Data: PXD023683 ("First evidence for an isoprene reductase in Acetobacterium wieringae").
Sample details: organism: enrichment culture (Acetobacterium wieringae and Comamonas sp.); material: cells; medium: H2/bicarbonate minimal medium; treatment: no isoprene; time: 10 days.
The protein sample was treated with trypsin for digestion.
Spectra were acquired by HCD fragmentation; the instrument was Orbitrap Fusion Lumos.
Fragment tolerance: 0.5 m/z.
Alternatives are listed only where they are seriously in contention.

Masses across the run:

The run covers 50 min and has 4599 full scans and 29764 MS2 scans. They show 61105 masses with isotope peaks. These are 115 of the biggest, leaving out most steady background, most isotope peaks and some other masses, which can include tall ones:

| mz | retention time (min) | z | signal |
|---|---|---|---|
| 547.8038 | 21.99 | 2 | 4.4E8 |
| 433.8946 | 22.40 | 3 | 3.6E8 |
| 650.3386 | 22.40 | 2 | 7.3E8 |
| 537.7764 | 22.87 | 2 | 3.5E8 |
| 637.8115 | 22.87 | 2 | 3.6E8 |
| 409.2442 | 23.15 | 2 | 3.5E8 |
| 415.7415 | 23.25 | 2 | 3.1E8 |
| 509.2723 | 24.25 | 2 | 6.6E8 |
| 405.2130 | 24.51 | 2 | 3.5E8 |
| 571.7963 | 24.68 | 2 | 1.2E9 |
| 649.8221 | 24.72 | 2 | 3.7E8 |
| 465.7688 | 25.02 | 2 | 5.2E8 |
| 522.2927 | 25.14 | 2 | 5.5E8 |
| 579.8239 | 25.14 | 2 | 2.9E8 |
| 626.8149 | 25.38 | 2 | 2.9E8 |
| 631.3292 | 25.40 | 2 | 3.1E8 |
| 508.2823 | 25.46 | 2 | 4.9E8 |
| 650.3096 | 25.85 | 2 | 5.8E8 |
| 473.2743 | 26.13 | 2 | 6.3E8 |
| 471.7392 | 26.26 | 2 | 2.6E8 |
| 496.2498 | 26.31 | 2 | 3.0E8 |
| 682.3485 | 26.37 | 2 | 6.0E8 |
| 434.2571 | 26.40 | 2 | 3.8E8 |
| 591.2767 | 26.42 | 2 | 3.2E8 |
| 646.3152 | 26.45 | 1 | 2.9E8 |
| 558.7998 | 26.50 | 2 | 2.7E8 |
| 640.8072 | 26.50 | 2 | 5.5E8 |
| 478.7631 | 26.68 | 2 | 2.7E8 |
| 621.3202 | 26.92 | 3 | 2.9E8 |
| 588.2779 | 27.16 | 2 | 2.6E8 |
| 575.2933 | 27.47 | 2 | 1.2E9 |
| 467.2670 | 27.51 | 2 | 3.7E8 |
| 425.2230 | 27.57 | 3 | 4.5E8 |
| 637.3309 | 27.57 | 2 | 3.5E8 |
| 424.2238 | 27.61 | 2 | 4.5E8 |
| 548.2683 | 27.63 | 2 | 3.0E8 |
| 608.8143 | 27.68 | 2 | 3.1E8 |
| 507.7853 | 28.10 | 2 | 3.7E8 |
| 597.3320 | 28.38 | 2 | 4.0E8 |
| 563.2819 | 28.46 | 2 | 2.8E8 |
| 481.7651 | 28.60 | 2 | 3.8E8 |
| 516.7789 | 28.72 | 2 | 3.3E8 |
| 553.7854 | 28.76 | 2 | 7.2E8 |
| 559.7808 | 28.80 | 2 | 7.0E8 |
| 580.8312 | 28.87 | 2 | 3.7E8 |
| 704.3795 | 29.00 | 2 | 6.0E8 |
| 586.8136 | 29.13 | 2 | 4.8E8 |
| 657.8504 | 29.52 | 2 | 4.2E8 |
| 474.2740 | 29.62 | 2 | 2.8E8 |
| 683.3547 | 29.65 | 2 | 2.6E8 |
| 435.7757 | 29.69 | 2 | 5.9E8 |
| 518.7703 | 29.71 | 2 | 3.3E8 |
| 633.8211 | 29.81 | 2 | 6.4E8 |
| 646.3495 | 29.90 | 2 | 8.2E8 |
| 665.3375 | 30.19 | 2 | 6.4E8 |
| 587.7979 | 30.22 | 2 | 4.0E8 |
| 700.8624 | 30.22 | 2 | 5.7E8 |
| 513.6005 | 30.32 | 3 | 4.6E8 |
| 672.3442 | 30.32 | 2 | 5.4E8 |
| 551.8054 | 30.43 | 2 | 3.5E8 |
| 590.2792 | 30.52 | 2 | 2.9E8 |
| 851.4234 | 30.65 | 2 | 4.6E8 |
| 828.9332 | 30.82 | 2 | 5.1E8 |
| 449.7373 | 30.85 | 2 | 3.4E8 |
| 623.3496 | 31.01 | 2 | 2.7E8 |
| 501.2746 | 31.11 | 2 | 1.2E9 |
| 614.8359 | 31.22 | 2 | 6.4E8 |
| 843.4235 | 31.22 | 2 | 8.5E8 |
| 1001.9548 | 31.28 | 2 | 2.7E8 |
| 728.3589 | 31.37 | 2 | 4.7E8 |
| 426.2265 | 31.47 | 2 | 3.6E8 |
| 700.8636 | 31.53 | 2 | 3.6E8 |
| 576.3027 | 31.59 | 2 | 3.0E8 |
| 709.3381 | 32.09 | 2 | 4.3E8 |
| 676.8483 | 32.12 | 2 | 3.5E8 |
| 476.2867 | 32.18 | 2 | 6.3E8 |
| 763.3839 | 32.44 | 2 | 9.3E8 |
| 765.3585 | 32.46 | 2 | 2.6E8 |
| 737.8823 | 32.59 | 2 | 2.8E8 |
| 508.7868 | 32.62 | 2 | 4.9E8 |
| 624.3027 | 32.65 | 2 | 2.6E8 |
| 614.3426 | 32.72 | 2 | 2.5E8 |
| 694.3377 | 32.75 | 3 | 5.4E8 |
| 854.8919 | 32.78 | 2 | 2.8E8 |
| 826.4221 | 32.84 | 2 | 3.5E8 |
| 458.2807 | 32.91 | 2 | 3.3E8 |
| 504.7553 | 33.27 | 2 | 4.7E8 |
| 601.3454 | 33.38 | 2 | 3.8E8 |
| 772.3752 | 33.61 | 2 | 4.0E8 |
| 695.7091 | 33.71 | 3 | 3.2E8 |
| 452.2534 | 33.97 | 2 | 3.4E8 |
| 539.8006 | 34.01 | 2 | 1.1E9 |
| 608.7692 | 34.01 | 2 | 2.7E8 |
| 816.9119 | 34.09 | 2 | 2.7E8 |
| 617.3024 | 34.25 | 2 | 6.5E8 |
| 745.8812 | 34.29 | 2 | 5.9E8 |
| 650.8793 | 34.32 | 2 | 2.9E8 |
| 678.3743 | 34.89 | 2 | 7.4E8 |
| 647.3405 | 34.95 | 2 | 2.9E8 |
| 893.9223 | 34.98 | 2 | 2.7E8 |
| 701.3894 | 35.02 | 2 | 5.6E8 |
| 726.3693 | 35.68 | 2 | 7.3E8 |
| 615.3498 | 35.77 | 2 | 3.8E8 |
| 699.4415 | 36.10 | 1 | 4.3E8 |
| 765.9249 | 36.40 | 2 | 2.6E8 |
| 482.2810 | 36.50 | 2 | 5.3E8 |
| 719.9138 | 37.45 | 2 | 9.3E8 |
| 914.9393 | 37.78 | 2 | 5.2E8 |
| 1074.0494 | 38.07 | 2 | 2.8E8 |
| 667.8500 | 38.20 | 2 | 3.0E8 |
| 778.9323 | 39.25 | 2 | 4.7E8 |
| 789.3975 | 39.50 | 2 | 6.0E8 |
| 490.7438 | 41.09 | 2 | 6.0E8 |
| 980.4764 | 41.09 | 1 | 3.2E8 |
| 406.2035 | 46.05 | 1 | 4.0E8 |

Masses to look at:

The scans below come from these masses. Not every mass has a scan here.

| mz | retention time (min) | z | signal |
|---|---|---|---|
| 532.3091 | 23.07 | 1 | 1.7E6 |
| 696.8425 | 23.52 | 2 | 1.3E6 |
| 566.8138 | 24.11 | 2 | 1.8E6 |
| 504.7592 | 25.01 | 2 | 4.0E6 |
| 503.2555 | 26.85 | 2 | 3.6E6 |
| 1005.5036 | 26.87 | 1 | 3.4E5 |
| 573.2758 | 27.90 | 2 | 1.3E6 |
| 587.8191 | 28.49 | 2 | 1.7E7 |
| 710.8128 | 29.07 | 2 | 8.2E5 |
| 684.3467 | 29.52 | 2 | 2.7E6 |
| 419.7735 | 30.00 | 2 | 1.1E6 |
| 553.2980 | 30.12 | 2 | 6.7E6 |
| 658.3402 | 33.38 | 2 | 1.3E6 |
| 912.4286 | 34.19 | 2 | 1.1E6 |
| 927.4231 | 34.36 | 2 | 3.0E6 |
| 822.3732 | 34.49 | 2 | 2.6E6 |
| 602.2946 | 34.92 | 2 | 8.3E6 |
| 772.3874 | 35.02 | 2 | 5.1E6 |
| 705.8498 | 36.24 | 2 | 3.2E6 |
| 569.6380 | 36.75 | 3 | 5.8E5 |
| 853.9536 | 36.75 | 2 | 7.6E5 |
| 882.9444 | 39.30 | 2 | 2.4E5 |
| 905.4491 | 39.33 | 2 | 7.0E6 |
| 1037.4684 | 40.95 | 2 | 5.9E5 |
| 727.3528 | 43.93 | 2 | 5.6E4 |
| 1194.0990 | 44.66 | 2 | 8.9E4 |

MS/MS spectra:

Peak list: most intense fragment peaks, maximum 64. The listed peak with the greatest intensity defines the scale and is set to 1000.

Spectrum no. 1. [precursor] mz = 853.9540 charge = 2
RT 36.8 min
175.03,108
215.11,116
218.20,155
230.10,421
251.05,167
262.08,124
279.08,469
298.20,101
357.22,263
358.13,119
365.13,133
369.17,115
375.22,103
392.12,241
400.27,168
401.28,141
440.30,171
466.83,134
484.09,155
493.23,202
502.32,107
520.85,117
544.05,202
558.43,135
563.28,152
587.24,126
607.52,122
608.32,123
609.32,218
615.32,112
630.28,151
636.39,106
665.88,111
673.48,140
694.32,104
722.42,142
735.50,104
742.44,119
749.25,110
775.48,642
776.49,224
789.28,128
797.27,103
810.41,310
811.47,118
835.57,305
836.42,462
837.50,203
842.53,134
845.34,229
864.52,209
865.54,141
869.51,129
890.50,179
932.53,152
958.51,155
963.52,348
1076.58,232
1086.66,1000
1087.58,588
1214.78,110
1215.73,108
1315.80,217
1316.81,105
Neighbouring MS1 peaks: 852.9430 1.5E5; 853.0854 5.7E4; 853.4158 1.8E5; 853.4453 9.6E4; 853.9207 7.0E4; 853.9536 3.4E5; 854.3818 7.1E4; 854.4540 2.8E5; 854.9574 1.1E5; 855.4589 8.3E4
Annotated peaks: 218.20 is y2, 365.13 is y3, 607.52 is y5, 775.48 is y7, 890.50 is y8, 1086.66 is y10, 544.05 is y10^2, 1214.78 is y11, 1315.80 is y12, 279.08 is b2, 392.12 is b3, 493.23 is b4, 932.53 is b8, 251.05 is a2, 776.49 is y7 isotope, 1087.58 is y10 isotope, 1316.81 is y12 isotope
Best candidate: DYITKPVDPAELFAK - 0.99

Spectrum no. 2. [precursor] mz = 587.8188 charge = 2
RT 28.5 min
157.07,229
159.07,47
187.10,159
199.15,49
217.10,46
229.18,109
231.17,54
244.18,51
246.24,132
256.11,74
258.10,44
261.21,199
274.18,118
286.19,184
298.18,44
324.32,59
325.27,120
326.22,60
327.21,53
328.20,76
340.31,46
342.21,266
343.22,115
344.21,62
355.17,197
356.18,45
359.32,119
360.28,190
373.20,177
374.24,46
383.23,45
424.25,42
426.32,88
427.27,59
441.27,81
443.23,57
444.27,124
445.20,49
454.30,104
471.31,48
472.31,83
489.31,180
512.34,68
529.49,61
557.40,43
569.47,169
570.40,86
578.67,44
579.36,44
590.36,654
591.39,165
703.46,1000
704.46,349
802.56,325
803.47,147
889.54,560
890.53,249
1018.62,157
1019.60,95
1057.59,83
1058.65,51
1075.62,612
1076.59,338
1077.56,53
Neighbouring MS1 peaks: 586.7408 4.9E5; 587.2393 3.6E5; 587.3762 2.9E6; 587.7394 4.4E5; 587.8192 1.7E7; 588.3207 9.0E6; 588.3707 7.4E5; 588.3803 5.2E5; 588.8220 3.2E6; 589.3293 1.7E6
Annotated peaks: 261.21 is y2, 360.28 is y3, 489.31 is y4, 590.36 is y5, 703.46 is y6, 802.56 is y7, 889.54 is y8, 1018.62 is y9, 1075.62 is y10, 157.07 is b2, 286.19 is b3, 373.20 is b4, 472.31 is b5, 244.18 is y2-NH3, 342.21 is y3-H2O, 471.31 is y4-H2O, 1057.59 is y10-H2O, 355.17 is b4-H2O, 454.30 is b5-H2O, 258.10 is a3, 444.27 is a5, 557.40 is a6, 374.24 is b4 isotope, 591.39 is y5 isotope, 704.46 is y6 isotope, 803.47 is y7 isotope, 890.53 is y8 isotope, 1019.60 is y9 isotope, 1076.59 is y10 isotope
Best candidate: VGESVITEVNK - 0.99

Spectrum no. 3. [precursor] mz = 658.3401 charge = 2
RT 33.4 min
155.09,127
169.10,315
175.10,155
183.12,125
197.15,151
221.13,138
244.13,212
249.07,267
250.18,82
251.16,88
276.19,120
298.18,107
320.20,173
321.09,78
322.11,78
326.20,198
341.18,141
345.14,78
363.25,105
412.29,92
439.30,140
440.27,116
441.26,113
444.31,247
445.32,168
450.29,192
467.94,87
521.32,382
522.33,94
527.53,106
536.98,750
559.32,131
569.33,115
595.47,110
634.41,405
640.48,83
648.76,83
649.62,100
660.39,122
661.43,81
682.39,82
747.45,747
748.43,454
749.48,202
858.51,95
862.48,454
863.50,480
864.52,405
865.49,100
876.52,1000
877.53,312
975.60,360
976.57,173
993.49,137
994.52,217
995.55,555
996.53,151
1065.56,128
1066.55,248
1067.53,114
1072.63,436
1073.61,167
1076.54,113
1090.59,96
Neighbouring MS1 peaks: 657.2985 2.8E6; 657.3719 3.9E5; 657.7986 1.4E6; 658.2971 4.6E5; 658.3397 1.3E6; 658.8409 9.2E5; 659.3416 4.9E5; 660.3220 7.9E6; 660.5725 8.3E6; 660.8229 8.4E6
Annotated peaks: 276.19 is y2, 363.25 is y3, 450.29 is y4, 521.32 is y5, 634.41 is y6, 747.45 is y7, 876.52 is y8, 975.60 is y9, 1072.63 is y10, 536.98 is y10^2, 244.13 is b3, 341.18 is b4, 440.27 is b5, 569.33 is b6, 682.39 is b7, 345.14 is y3-H2O, 858.51 is y8-H2O, 412.29 is a5, 649.62 is precursor-H2O^2, 522.33 is y5 isotope, 748.43 is y7 isotope, 877.53 is y8 isotope, 976.57 is y9 isotope, 1073.61 is y10 isotope
Best candidate: AGDPVELIASSEK - 0.99

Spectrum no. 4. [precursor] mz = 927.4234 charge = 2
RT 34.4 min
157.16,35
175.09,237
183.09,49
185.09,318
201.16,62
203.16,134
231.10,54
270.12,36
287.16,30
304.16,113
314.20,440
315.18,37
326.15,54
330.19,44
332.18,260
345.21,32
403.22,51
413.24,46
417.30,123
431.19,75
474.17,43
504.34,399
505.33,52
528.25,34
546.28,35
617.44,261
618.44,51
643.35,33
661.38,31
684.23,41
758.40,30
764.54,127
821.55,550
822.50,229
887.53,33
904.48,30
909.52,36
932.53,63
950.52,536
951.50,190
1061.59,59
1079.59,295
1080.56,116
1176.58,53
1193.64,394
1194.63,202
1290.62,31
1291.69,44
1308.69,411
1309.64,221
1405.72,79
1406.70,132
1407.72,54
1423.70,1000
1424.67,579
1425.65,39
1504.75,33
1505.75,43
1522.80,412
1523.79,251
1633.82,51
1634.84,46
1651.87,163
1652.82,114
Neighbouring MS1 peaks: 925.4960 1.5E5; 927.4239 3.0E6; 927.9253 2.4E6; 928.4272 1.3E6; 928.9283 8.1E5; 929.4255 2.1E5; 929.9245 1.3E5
Annotated peaks: 417.30 is y3, 504.34 is y4, 617.44 is y5, 764.54 is y6, 821.55 is y7, 950.52 is y8, 1079.59 is y9, 1193.64 is y10, 1308.69 is y11, 1423.70 is y12, 1522.80 is y13, 1651.87 is y14, 203.16 is b2, 332.18 is b3, 431.19 is b4, 546.28 is b5, 661.38 is b6, 904.48 is b8, 157.16 is y1-H2O, 287.16 is y2-NH3, 932.53 is y8-H2O, 1061.59 is y9-H2O, 1176.58 is y10-NH3, 1290.62 is y11-H2O, 1291.69 is y11-NH3, 1405.72 is y12-H2O, 1406.70 is y12-NH3, 1504.75 is y13-H2O, 1505.75 is y13-NH3, 1633.82 is y14-H2O, 185.09 is b2-H2O, 314.20 is b3-H2O, 413.24 is b4-H2O, 528.25 is b5-H2O, 643.35 is b6-H2O, 758.40 is b7-NH3, 887.53 is b8-NH3, 403.22 is a4, 175.09 is y1 or a2, 304.16 is y2 or a3, 505.33 is y4 isotope, 618.44 is y5 isotope, 822.50 is y7 isotope, 951.50 is y8 isotope, 1080.56 is y9 isotope, 1194.63 is y10 isotope, 1309.64 is y11 isotope, 1407.72 is y12-NH3 isotope, 1424.67 is y12 isotope, 1523.79 is y13 isotope, 1652.82 is y14 isotope
Best candidate: TTEVDDNEEGFLSIER - 0.99

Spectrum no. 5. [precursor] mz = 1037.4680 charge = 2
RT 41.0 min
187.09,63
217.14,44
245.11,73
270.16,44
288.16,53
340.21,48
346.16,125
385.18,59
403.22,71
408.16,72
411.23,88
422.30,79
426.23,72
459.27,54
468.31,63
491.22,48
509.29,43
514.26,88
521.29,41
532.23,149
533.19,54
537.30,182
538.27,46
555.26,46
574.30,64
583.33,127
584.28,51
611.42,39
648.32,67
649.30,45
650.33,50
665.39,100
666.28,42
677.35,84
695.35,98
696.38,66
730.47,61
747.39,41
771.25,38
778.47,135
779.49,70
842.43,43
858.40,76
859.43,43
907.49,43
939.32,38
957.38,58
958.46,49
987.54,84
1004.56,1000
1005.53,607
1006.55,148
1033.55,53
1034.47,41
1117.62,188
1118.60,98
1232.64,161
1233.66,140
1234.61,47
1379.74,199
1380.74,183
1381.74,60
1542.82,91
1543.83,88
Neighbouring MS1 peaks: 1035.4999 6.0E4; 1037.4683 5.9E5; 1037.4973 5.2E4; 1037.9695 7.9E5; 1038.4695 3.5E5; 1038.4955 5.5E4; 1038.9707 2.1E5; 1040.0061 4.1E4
Annotated peaks: 422.30 is y3, 537.30 is y4, 665.39 is y5, 778.47 is y6, 907.49 is y7, 1004.56 is y8, 1117.62 is y9, 1232.64 is y10, 1379.74 is y11, 1542.82 is y12, 187.09 is b2, 288.16 is b3, 403.22 is b4, 532.23 is b5, 695.35 is b6, 842.43 is b7, 957.38 is b8, 648.32 is y5-NH3, 987.54 is y8-NH3, 270.16 is b3-H2O, 385.18 is b4-H2O, 514.26 is b5-H2O, 677.35 is b6-H2O, 939.32 is b8-H2O, 533.19 is b5 isotope, 538.27 is y4 isotope, 666.28 is y5 isotope, 779.49 is y6 isotope, 1005.53 is y8 isotope, 1118.60 is y9 isotope, 1233.66 is y10 isotope, 1380.74 is y11 isotope, 1543.83 is y12 isotope
Best candidate: DATDEYFDIPELQDFQK - 0.99

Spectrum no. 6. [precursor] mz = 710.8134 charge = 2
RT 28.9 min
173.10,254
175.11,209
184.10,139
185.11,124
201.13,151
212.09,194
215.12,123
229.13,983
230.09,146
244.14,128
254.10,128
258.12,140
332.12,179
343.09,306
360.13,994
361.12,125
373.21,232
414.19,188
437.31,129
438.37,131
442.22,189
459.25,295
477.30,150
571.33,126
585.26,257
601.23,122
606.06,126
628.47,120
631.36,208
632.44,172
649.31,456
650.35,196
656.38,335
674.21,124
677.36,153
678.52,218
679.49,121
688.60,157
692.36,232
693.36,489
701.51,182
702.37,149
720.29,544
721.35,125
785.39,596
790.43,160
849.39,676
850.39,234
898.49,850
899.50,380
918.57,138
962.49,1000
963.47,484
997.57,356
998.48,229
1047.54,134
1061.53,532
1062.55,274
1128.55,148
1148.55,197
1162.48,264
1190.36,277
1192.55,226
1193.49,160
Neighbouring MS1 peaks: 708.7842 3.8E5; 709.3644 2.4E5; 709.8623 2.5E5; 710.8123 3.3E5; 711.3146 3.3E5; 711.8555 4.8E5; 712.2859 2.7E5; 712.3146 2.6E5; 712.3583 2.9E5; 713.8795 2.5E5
Annotated peaks: 175.11 is y1, 437.31 is y3, 649.31 is y5, 720.29 is y6, 849.39 is y7, 962.49 is y8, 1061.53 is y9, 1192.55 is y10, 229.13 is b2, 360.13 is b3, 459.25 is b4, 212.09 is b2-NH3, 343.09 is b3-NH3, 442.22 is b4-NH3, 201.13 is a2, 332.12 is a3, 361.12 is b3 isotope, 650.35 is y5 isotope, 721.35 is y6 isotope, 850.39 is y7 isotope, 963.47 is y8 isotope, 1062.55 is y9 isotope, 1193.49 is y10 isotope
Best candidate: NNMVIEAPDM[Oxidation]DR - 0.99

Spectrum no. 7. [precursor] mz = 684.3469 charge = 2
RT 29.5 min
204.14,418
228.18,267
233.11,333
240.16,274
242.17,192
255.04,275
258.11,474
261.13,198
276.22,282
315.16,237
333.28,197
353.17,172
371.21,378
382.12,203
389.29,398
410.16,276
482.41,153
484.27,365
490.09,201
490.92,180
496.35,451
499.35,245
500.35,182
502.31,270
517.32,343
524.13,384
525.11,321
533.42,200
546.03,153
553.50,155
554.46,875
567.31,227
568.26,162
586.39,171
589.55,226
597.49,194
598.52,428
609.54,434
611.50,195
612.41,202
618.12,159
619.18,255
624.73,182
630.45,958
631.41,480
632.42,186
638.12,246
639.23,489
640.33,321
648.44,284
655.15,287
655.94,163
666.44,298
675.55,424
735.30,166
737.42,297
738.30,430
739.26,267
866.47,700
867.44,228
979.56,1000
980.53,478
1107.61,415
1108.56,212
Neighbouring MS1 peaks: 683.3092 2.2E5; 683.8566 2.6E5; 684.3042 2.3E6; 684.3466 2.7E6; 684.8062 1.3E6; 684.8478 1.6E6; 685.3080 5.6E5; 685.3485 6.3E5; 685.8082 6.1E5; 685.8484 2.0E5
Annotated peaks: 204.14 is y2, 333.28 is y3, 496.35 is y4, 609.54 is y5, 737.42 is y6, 866.47 is y7, 979.56 is y8, 1107.61 is y9, 554.46 is y9^2, 261.13 is b2, 389.29 is b3, 502.31 is b4, 611.50 is b10^2, 315.16 is y3-H2O, 371.21 is b3-H2O, 484.27 is b4-H2O, 233.11 is a2, 675.55 is precursor-H2O^2, 867.44 is y7 isotope, 980.53 is y8 isotope, 1108.56 is y9 isotope
Best candidate: MEKLEQLYEGK - 0.99

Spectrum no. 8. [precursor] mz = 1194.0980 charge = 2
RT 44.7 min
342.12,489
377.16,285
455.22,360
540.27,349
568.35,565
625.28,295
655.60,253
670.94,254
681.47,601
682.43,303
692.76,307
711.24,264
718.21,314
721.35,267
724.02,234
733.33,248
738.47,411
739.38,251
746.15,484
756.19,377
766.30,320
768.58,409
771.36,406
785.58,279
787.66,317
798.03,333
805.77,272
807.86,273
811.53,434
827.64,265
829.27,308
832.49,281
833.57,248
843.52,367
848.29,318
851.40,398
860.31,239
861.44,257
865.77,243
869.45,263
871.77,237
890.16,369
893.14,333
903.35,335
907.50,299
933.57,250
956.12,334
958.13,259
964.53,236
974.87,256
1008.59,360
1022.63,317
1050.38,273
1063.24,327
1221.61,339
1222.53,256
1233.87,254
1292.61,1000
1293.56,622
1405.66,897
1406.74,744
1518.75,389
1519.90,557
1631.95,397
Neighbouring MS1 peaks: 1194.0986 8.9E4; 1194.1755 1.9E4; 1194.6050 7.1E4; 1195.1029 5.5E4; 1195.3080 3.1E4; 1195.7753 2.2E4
Annotated peaks: nothing assigned
Best candidate: unknown

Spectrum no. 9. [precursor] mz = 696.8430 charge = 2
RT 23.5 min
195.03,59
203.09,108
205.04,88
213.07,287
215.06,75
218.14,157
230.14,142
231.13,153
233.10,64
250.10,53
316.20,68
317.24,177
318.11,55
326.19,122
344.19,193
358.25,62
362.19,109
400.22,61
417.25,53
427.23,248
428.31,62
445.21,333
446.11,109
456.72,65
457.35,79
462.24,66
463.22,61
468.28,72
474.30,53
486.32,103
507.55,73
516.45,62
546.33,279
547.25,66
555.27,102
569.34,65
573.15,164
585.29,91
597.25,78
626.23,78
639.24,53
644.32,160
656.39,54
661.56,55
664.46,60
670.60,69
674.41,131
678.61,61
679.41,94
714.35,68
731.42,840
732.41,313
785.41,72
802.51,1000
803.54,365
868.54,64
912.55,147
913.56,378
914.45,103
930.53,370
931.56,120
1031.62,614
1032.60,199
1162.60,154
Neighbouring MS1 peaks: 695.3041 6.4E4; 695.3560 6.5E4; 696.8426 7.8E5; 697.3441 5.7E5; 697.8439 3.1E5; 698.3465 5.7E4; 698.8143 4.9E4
Annotated peaks: 218.14 is y2, 317.24 is y3, 546.33 is y5, 674.41 is y6, 731.42 is y7, 802.51 is y8, 930.53 is y9, 1031.62 is y10, 516.45 is y10^2, 1162.60 is y11, 231.13 is b2, 362.19 is b3, 463.22 is b4, 427.23 is y4-H2O, 656.39 is y6-H2O, 714.35 is y7-NH3, 785.41 is y8-NH3, 912.55 is y9-H2O, 213.07 is b2-H2O, 344.19 is b3-H2O, 644.32 is b6-H2O, 203.09 is a2, 445.21 is y4 or b4-H2O, 547.25 is y5 isotope, 732.41 is y7 isotope, 803.54 is y8 isotope, 931.56 is y9 isotope, 1032.60 is y10 isotope
Best candidate: ETMTQAGQTQVAK - 0.99

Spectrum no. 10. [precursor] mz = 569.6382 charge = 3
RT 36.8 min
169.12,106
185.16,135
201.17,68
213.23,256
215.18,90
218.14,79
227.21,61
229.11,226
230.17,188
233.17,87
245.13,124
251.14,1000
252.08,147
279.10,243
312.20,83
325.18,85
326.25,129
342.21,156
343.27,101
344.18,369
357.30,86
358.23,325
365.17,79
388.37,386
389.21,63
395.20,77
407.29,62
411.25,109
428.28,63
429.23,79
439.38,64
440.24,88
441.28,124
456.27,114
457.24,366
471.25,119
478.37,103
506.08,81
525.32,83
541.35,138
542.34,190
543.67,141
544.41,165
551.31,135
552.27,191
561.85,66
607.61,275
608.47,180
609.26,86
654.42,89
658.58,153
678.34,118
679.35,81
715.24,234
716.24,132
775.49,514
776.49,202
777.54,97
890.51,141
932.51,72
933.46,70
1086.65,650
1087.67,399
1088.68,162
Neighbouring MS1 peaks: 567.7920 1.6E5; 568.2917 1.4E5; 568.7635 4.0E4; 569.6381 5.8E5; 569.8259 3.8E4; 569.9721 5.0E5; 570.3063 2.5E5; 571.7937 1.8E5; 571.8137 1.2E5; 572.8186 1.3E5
Same neutral mass as scan 1, in a different charge state and at about the same time. Recurring here: that scan's b2, b8, y2, y3, y7, y8 and y10.
Annotated peaks: 218.14 is y2, 365.17 is y3, 478.37 is y4, 678.34 is y6, 775.49 is y7, 388.37 is y7^2, 890.51 is y8, 1086.65 is y10, 658.58 is y12^2, 439.38 is y12^3, 715.24 is y13^2, 279.10 is b2, 932.51 is b8, 201.17 is y2-NH3, 251.14 is a2, 776.49 is y7 isotope, 1087.67 is y10 isotope
Best candidate: DYITKPVDPAELFAK - 0.99

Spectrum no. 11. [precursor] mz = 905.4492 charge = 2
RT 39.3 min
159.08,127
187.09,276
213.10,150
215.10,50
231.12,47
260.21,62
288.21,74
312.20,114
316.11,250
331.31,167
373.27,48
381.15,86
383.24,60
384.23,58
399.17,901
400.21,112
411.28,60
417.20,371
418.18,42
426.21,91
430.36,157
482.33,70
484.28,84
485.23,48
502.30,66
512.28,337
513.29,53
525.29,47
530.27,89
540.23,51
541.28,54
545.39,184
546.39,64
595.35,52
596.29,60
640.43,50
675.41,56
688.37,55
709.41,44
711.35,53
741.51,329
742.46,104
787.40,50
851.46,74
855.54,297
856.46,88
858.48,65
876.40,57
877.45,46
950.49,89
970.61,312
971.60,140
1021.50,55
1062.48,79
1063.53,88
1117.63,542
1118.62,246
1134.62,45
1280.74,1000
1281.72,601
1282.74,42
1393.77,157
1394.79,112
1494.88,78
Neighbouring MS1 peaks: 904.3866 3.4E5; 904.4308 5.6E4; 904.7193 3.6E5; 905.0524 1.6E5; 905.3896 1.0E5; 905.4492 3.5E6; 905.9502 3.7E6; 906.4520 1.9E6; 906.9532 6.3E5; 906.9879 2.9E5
Annotated peaks: 260.21 is y2, 331.31 is y3, 430.36 is y4, 545.39 is y5, 741.51 is y7, 855.54 is y8, 970.61 is y9, 1117.63 is y10, 1280.74 is y11, 1393.77 is y12, 1494.88 is y13, 187.09 is b2, 316.11 is b3, 417.20 is b4, 530.27 is b5, 688.37 is y12-H2O^2, 399.17 is b4-H2O, 512.28 is b5-H2O, 675.41 is b6-H2O, 159.08 is a2, 288.21 is a3, 502.30 is a5, 400.21 is b4-H2O isotope, 418.18 is b4 isotope, 546.39 is y5 isotope, 742.46 is y7 isotope, 856.46 is y8 isotope, 971.60 is y9 isotope, 1118.62 is y10 isotope, 1281.72 is y11 isotope, 1394.79 is y12 isotope
Best candidate: DAETIYFDNPVDVALK - 0.99

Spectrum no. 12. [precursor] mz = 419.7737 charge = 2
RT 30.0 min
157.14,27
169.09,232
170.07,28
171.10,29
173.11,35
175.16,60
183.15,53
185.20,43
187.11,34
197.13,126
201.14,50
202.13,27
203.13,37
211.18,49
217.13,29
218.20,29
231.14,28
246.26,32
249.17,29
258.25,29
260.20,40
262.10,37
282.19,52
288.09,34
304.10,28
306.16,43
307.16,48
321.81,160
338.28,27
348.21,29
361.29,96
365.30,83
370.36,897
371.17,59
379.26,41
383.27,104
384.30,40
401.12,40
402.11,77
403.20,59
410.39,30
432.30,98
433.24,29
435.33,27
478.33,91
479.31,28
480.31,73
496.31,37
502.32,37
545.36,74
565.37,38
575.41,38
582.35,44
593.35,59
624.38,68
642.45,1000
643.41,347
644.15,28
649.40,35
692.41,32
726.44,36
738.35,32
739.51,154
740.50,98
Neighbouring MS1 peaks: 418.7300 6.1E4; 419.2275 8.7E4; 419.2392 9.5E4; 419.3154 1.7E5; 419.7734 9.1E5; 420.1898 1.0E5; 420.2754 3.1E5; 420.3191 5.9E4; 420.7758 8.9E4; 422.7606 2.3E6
Annotated peaks: 260.20 is y2, 361.29 is y3, 432.30 is y4, 545.36 is y5, 642.45 is y6, 321.81 is y6^2, 739.51 is y7, 370.36 is y7^2, 197.13 is b2, 478.33 is b5, 692.41 is b7, 624.38 is y6-H2O, 169.09 is a2, 433.24 is y4 isotope, 479.31 is b5 isotope, 643.41 is y6 isotope
Best candidate: VPPIATIK - 0.99

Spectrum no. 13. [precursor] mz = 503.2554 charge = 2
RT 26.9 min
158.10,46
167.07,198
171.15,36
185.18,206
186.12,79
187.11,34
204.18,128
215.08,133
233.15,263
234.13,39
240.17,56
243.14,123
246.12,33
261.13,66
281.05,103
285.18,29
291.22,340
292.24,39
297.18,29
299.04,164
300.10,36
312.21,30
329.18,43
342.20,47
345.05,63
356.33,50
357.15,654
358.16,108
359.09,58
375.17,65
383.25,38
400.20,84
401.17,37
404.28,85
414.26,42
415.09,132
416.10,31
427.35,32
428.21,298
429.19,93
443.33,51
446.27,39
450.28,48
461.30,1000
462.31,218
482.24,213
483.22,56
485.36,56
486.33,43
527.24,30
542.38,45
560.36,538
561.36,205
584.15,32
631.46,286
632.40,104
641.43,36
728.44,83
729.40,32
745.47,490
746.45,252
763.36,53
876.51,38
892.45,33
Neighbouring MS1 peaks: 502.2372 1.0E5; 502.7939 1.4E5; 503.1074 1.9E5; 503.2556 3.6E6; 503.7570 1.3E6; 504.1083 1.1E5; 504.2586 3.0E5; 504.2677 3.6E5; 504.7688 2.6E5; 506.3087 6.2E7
Annotated peaks: 204.18 is y2, 291.22 is y3, 404.28 is y4, 461.30 is y5, 560.36 is y6, 281.05 is y6^2, 631.46 is y7, 745.47 is y8, 876.51 is y9, 261.13 is b2, 375.17 is b3, 446.27 is b4, 443.33 is y5-H2O, 542.38 is y6-H2O, 728.44 is y8-NH3, 243.14 is b2-H2O, 357.15 is b3-H2O, 428.21 is b4-H2O, 527.24 is b5-H2O, 233.15 is a2, 462.31 is y5 isotope, 561.36 is y6 isotope, 632.40 is y7 isotope, 729.40 is y8-NH3 isotope, 746.45 is y8 isotope
Best candidate: EMNAVGLSGK - 0.99

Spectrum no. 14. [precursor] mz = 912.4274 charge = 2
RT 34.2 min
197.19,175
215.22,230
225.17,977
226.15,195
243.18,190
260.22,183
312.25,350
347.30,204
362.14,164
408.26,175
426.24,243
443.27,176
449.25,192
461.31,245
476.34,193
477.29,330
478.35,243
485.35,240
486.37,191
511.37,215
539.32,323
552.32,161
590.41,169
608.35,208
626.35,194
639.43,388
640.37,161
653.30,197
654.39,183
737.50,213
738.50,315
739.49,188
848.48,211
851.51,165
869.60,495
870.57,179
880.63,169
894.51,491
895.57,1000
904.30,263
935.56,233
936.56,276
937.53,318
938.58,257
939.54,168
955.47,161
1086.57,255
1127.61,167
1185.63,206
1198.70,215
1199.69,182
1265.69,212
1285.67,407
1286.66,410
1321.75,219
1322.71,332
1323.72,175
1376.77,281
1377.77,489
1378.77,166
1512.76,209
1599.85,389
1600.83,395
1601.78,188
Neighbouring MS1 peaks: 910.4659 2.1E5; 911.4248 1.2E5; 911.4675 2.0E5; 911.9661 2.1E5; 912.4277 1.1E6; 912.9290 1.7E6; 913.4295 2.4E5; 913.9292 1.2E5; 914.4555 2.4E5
Annotated peaks: 260.22 is y2, 347.30 is y3, 476.34 is y4, 639.43 is y5, 738.50 is y6, 869.60 is y7, 1127.61 is y9, 1198.70 is y10, 1285.67 is y11, 1512.76 is y13, 1599.85 is y14, 225.17 is b2, 312.25 is b3, 426.24 is b4, 539.32 is b5, 626.35 is b6, 955.47 is b9, 1086.57 is b10, 1185.63 is b11, 243.18 is y2-NH3, 851.51 is y7-H2O, 408.26 is b4-H2O, 608.35 is b6-H2O, 937.53 is b9-H2O, 197.19 is a2, 511.37 is a5, 640.37 is y5 isotope, 739.49 is y6 isotope, 870.57 is y7 isotope, 1199.69 is y10 isotope, 1286.66 is y11 isotope, 1600.83 is y14 isotope
Best candidate: SHSNLSAEEMVYESLK - 0.99

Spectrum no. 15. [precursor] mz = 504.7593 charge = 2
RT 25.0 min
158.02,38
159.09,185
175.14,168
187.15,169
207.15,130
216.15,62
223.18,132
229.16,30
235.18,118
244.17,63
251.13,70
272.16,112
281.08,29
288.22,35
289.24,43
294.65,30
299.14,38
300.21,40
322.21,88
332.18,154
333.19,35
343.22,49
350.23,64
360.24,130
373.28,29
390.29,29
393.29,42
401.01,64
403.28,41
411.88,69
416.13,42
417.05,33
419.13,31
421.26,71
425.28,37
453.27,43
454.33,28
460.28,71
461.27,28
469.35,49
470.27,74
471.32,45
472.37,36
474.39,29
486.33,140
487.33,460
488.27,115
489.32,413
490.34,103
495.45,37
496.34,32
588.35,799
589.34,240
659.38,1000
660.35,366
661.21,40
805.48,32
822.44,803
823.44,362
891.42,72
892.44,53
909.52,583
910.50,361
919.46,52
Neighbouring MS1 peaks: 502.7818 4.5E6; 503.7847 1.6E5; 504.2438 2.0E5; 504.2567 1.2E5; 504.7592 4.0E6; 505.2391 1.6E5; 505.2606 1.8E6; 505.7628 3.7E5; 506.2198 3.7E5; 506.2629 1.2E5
Annotated peaks: 175.14 is y1, 360.24 is y3, 489.32 is y4, 588.35 is y5, 294.65 is y5^2, 659.38 is y6, 822.44 is y7, 909.52 is y8, 187.15 is b2, 350.23 is b3, 421.26 is b4, 229.16 is y2-NH3, 343.22 is y3-NH3, 805.48 is y7-NH3, 891.42 is y8-H2O, 332.18 is b3-H2O, 403.28 is b4-H2O, 159.09 is a2, 322.21 is a3, 393.29 is a4, 490.34 is y4 isotope, 589.34 is y5 isotope, 660.35 is y6 isotope, 823.44 is y7 isotope, 910.50 is y8 isotope
Best candidate: VSYAVENAR - 0.99

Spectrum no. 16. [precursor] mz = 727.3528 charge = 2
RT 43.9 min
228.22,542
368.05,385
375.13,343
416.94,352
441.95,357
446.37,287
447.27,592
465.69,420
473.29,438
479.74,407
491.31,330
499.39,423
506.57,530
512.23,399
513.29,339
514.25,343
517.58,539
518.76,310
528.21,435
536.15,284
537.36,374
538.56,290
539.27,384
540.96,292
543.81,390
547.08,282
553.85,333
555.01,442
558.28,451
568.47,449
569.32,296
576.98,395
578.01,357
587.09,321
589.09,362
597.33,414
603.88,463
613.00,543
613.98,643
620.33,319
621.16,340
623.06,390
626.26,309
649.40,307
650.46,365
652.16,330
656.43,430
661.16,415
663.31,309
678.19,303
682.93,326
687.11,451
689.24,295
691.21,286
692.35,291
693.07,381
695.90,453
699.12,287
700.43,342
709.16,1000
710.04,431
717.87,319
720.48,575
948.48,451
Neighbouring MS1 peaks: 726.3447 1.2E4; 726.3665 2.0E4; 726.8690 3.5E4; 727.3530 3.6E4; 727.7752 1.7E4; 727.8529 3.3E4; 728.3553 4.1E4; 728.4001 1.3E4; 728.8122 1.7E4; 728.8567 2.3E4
Annotated peaks: 447.27 is y4, 649.40 is y6, 720.48 is y7, 948.48 is y9, 613.98 is y11^2, 228.22 is b2, 375.13 is b3, 621.16 is b5
Best candidate: [Carbamyl]-ALFMDIASDSVNK - 0.80

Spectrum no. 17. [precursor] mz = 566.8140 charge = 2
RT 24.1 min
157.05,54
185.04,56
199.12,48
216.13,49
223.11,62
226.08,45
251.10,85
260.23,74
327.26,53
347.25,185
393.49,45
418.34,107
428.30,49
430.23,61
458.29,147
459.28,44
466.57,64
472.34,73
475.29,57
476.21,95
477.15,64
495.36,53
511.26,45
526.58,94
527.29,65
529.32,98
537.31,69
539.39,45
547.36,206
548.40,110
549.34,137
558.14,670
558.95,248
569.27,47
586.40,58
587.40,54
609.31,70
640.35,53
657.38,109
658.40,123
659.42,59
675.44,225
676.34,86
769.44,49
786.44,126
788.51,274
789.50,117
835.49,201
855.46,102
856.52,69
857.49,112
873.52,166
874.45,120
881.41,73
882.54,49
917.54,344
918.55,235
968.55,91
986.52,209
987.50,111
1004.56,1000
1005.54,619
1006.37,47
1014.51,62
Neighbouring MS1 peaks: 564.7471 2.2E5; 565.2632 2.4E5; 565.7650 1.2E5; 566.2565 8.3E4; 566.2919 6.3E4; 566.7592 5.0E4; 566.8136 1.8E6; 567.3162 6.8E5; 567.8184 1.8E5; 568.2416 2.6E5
Annotated peaks: 260.23 is y2, 347.25 is y3, 476.21 is y4, 547.36 is y5, 675.44 is y6, 788.51 is y7, 917.54 is y8, 1004.56 is y9, 216.13 is b2, 458.29 is b4, 586.40 is b5, 657.38 is b6, 786.44 is b7, 873.52 is b8, 986.52 is b9, 529.32 is y5-H2O, 658.40 is y6-NH3, 199.12 is b2-NH3, 327.26 is b3-H2O, 569.27 is b5-NH3, 640.35 is b6-NH3, 769.44 is b7-NH3, 855.46 is b8-H2O, 968.55 is b9-H2O, 430.23 is a4, 558.14 is precursor-H2O^2, 659.42 is y6-NH3 isotope, 676.34 is y6 isotope, 789.50 is y7 isotope, 874.45 is b8 isotope, 918.55 is y8 isotope, 1005.54 is y9 isotope
Best candidate: KSEIQAESLK - 0.99

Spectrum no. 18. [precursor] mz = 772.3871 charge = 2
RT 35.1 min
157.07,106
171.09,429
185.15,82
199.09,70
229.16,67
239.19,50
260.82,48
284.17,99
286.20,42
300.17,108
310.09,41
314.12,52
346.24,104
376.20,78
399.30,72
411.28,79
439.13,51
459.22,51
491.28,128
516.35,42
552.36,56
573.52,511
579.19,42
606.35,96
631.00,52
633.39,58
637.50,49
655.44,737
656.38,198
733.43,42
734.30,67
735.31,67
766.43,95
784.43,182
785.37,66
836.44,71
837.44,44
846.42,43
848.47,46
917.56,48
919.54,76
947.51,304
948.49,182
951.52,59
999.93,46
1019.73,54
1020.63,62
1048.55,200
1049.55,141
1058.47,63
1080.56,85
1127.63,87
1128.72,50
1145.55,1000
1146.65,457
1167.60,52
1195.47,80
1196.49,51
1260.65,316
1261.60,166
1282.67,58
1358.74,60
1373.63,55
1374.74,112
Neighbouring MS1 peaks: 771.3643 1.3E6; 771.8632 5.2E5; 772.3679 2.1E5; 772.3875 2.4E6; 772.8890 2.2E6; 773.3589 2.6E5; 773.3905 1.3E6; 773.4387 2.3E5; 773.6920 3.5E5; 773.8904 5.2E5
Annotated peaks: 310.09 is y2, 411.28 is y3, 655.44 is y5, 784.43 is y6, 947.51 is y7, 1048.55 is y8, 1145.55 is y9, 573.52 is y9^2, 1260.65 is y10, 631.00 is y10^2, 1373.63 is y11, 171.09 is b2, 284.17 is b3, 399.30 is b4, 766.43 is y6-H2O, 1127.63 is y9-H2O, 656.38 is y5 isotope, 785.37 is y6 isotope, 948.49 is y7 isotope, 1049.55 is y8 isotope, 1128.72 is y9-H2O isotope, 1146.65 is y9 isotope, 1261.60 is y10 isotope
Best candidate: VAIDPTYEPFTYK - 0.99

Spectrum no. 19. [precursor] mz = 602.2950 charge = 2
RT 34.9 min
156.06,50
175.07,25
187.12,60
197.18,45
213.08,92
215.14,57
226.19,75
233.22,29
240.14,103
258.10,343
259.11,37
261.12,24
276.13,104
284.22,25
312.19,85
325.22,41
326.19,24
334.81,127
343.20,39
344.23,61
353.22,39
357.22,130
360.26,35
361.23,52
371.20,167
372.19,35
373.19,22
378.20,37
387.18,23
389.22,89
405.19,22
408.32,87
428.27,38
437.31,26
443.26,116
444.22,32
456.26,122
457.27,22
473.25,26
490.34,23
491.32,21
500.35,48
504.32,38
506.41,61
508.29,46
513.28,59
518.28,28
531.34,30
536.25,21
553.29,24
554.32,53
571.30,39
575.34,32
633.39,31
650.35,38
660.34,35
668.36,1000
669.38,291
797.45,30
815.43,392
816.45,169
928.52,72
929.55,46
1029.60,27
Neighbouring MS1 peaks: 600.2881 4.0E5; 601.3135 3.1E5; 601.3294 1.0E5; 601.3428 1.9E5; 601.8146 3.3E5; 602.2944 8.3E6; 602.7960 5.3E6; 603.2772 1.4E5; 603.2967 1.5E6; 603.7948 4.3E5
Annotated peaks: 156.06 is y1, 213.08 is y2, 312.19 is y3, 443.26 is y4, 571.30 is y5, 668.36 is y6, 334.81 is y6^2, 815.43 is y7, 408.32 is y7^2, 928.52 is y8, 1029.60 is y9, 175.07 is b2, 276.13 is b3, 389.22 is b4, 536.25 is b5, 633.39 is b6, 553.29 is y5-H2O, 554.32 is y5-NH3, 650.35 is y6-H2O, 797.45 is y7-H2O, 258.10 is b3-H2O, 371.20 is b4-H2O, 518.28 is b5-H2O, 361.23 is a4, 508.29 is a5, 372.19 is b4-H2O isotope, 444.22 is y4 isotope, 669.38 is y6 isotope, 816.45 is y7 isotope, 929.55 is y8 isotope
Best candidate: SSTLFPQMVGH - 0.99

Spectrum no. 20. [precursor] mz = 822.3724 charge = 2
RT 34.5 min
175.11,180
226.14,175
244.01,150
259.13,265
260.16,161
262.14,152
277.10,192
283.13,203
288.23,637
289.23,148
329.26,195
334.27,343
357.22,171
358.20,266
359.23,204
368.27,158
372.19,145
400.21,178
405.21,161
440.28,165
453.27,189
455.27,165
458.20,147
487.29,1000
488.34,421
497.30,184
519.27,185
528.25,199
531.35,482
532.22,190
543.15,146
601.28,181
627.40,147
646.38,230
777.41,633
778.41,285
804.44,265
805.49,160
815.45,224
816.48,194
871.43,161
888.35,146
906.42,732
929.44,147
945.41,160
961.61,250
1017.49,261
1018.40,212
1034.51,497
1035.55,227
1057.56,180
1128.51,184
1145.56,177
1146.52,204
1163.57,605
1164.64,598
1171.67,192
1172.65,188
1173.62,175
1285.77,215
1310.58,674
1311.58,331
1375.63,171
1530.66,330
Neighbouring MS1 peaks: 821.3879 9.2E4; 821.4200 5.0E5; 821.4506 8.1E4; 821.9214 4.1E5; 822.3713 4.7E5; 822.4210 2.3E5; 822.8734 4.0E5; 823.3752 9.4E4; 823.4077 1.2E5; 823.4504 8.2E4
Annotated peaks: 175.11 is y1, 288.23 is y2, 531.35 is y4, 646.38 is y5, 777.41 is y6, 906.42 is y7, 1034.51 is y8, 1163.57 is y9, 1310.58 is y10, 1530.66 is y12, 334.27 is b3, 1017.49 is y8-NH3, 1145.56 is y9-H2O, 1146.52 is y9-NH3, 453.27 is a4, 532.22 is y4 isotope, 778.41 is y6 isotope, 1018.40 is y8-NH3 isotope, 1035.55 is y8 isotope, 1311.58 is y10 isotope
Best candidate: IGYFEQEMDQDIR - 0.99

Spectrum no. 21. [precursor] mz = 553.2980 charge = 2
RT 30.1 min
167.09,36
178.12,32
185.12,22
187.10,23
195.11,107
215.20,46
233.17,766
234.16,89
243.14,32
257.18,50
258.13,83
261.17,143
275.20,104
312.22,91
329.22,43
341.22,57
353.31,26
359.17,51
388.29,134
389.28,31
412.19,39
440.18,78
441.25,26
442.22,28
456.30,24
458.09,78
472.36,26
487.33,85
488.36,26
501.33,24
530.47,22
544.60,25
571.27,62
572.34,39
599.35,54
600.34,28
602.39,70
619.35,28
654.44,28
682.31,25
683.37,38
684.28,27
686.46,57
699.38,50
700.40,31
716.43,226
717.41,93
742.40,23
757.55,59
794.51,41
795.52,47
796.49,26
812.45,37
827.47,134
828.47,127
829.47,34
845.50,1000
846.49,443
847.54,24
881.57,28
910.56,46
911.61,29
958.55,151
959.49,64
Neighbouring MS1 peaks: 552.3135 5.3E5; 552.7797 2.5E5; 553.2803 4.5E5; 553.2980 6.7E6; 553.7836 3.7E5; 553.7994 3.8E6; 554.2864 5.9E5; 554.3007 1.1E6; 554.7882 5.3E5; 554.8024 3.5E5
Annotated peaks: 275.20 is y2, 388.29 is y3, 487.33 is y4, 602.39 is y5, 716.43 is y6, 845.50 is y7, 958.55 is y8, 261.17 is b2, 619.35 is b5, 257.18 is y2-H2O, 258.13 is y2-NH3, 699.38 is y6-NH3, 827.47 is y7-H2O, 243.14 is b2-H2O, 233.17 is a2, 389.28 is y3 isotope, 488.36 is y4 isotope, 717.41 is y6 isotope, 846.49 is y7 isotope
Best candidate: FIENDVLQK - 0.99

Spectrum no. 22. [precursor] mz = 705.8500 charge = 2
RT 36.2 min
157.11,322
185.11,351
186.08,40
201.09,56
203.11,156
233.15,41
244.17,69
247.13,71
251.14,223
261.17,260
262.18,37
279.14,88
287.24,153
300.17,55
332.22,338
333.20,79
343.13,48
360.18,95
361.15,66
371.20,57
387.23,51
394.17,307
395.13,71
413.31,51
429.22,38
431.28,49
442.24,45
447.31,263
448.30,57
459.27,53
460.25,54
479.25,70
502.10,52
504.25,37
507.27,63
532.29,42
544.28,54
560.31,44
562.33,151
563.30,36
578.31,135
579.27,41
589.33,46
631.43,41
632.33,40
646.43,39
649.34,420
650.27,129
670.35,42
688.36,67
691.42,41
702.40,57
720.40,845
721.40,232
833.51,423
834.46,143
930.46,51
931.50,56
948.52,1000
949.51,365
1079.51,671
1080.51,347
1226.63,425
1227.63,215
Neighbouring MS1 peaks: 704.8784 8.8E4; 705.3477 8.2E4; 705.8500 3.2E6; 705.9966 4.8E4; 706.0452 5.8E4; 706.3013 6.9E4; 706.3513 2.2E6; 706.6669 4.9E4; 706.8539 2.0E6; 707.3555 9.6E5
Annotated peaks: 261.17 is y2, 360.18 is y3, 447.31 is y4, 562.33 is y5, 649.34 is y6, 720.40 is y7, 833.51 is y8, 948.52 is y9, 1079.51 is y10, 1226.63 is y11, 670.35 is y12^2, 185.11 is b2, 332.22 is b3, 578.31 is b5, 691.42 is b6, 244.17 is y2-NH3, 429.22 is y4-H2O, 544.28 is y5-H2O, 631.43 is y6-H2O, 702.40 is y7-H2O, 930.46 is y9-H2O, 931.50 is y9-NH3, 560.31 is b5-H2O, 157.11 is a2, 448.30 is y4 isotope, 563.30 is y5 isotope, 579.27 is b5 isotope, 650.27 is y6 isotope, 721.40 is y7 isotope, 834.46 is y8 isotope, 949.51 is y9 isotope, 1080.51 is y10 isotope, 1227.63 is y11 isotope
Best candidate: ALFMDIASDSVNK - 0.99

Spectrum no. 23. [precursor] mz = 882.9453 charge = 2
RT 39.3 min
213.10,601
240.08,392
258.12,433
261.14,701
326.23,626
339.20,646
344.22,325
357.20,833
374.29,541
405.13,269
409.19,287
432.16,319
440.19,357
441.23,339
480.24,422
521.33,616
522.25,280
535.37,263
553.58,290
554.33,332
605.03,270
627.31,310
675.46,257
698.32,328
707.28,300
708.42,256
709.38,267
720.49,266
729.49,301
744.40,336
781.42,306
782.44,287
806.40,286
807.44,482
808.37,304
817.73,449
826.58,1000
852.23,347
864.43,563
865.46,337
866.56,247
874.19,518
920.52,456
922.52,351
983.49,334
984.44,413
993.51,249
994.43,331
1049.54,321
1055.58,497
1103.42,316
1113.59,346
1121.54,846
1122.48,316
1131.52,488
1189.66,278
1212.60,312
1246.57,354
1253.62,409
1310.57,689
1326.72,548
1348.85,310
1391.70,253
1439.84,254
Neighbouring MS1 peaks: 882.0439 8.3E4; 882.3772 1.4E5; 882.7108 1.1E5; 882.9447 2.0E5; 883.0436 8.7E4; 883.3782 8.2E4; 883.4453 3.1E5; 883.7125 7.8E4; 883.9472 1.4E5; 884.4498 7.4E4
Annotated peaks: 261.14 is y2, 374.29 is y3, 521.33 is y4, 781.42 is y6, 983.49 is y8, 1212.60 is y10, 1326.72 is y11, 1439.84 is y12, 720.49 is y12^2, 826.58 is y14^2, 326.23 is b3, 782.44 is b7, 984.44 is b9, 1131.52 is b10, 1391.70 is b12, 535.37 is b5-H2O, 874.19 is precursor-H2O^2, 522.25 is y4 isotope
Best candidate: IPDINNDSDFLFLNK - 0.99

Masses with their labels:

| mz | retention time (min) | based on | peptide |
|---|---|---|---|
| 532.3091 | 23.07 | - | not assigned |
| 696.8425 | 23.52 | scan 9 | ETMTQAGQTQVAK |
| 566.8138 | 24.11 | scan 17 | KSEIQAESLK |
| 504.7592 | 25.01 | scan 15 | VSYAVENAR |
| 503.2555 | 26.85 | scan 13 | EMNAVGLSGK |
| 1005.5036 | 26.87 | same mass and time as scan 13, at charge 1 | EMNAVGLSGK |
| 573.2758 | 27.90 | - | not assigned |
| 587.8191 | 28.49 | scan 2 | VGESVITEVNK |
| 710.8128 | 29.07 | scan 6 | NNMVIEAPDM[Oxidation]DR |
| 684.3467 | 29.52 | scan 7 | MEKLEQLYEGK |
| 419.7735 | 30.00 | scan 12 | VPPIATIK |
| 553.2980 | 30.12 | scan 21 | FIENDVLQK |
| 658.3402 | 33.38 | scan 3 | AGDPVELIASSEK |
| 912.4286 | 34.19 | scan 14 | SHSNLSAEEMVYESLK |
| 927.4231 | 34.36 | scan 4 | TTEVDDNEEGFLSIER |
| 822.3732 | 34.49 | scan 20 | IGYFEQEMDQDIR |
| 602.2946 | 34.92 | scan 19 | SSTLFPQMVGH |
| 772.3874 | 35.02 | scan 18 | VAIDPTYEPFTYK |
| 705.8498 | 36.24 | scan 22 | ALFMDIASDSVNK |
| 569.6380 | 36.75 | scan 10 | DYITKPVDPAELFAK |
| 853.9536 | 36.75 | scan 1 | DYITKPVDPAELFAK |
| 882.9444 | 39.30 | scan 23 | IPDINNDSDFLFLNK |
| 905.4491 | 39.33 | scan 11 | DAETIYFDNPVDVALK |
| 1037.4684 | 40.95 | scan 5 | DATDEYFDIPELQDFQK |
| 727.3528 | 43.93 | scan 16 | [Carbamyl]-ALFMDIASDSVNK (uncertain) |
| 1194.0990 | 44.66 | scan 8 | not assigned |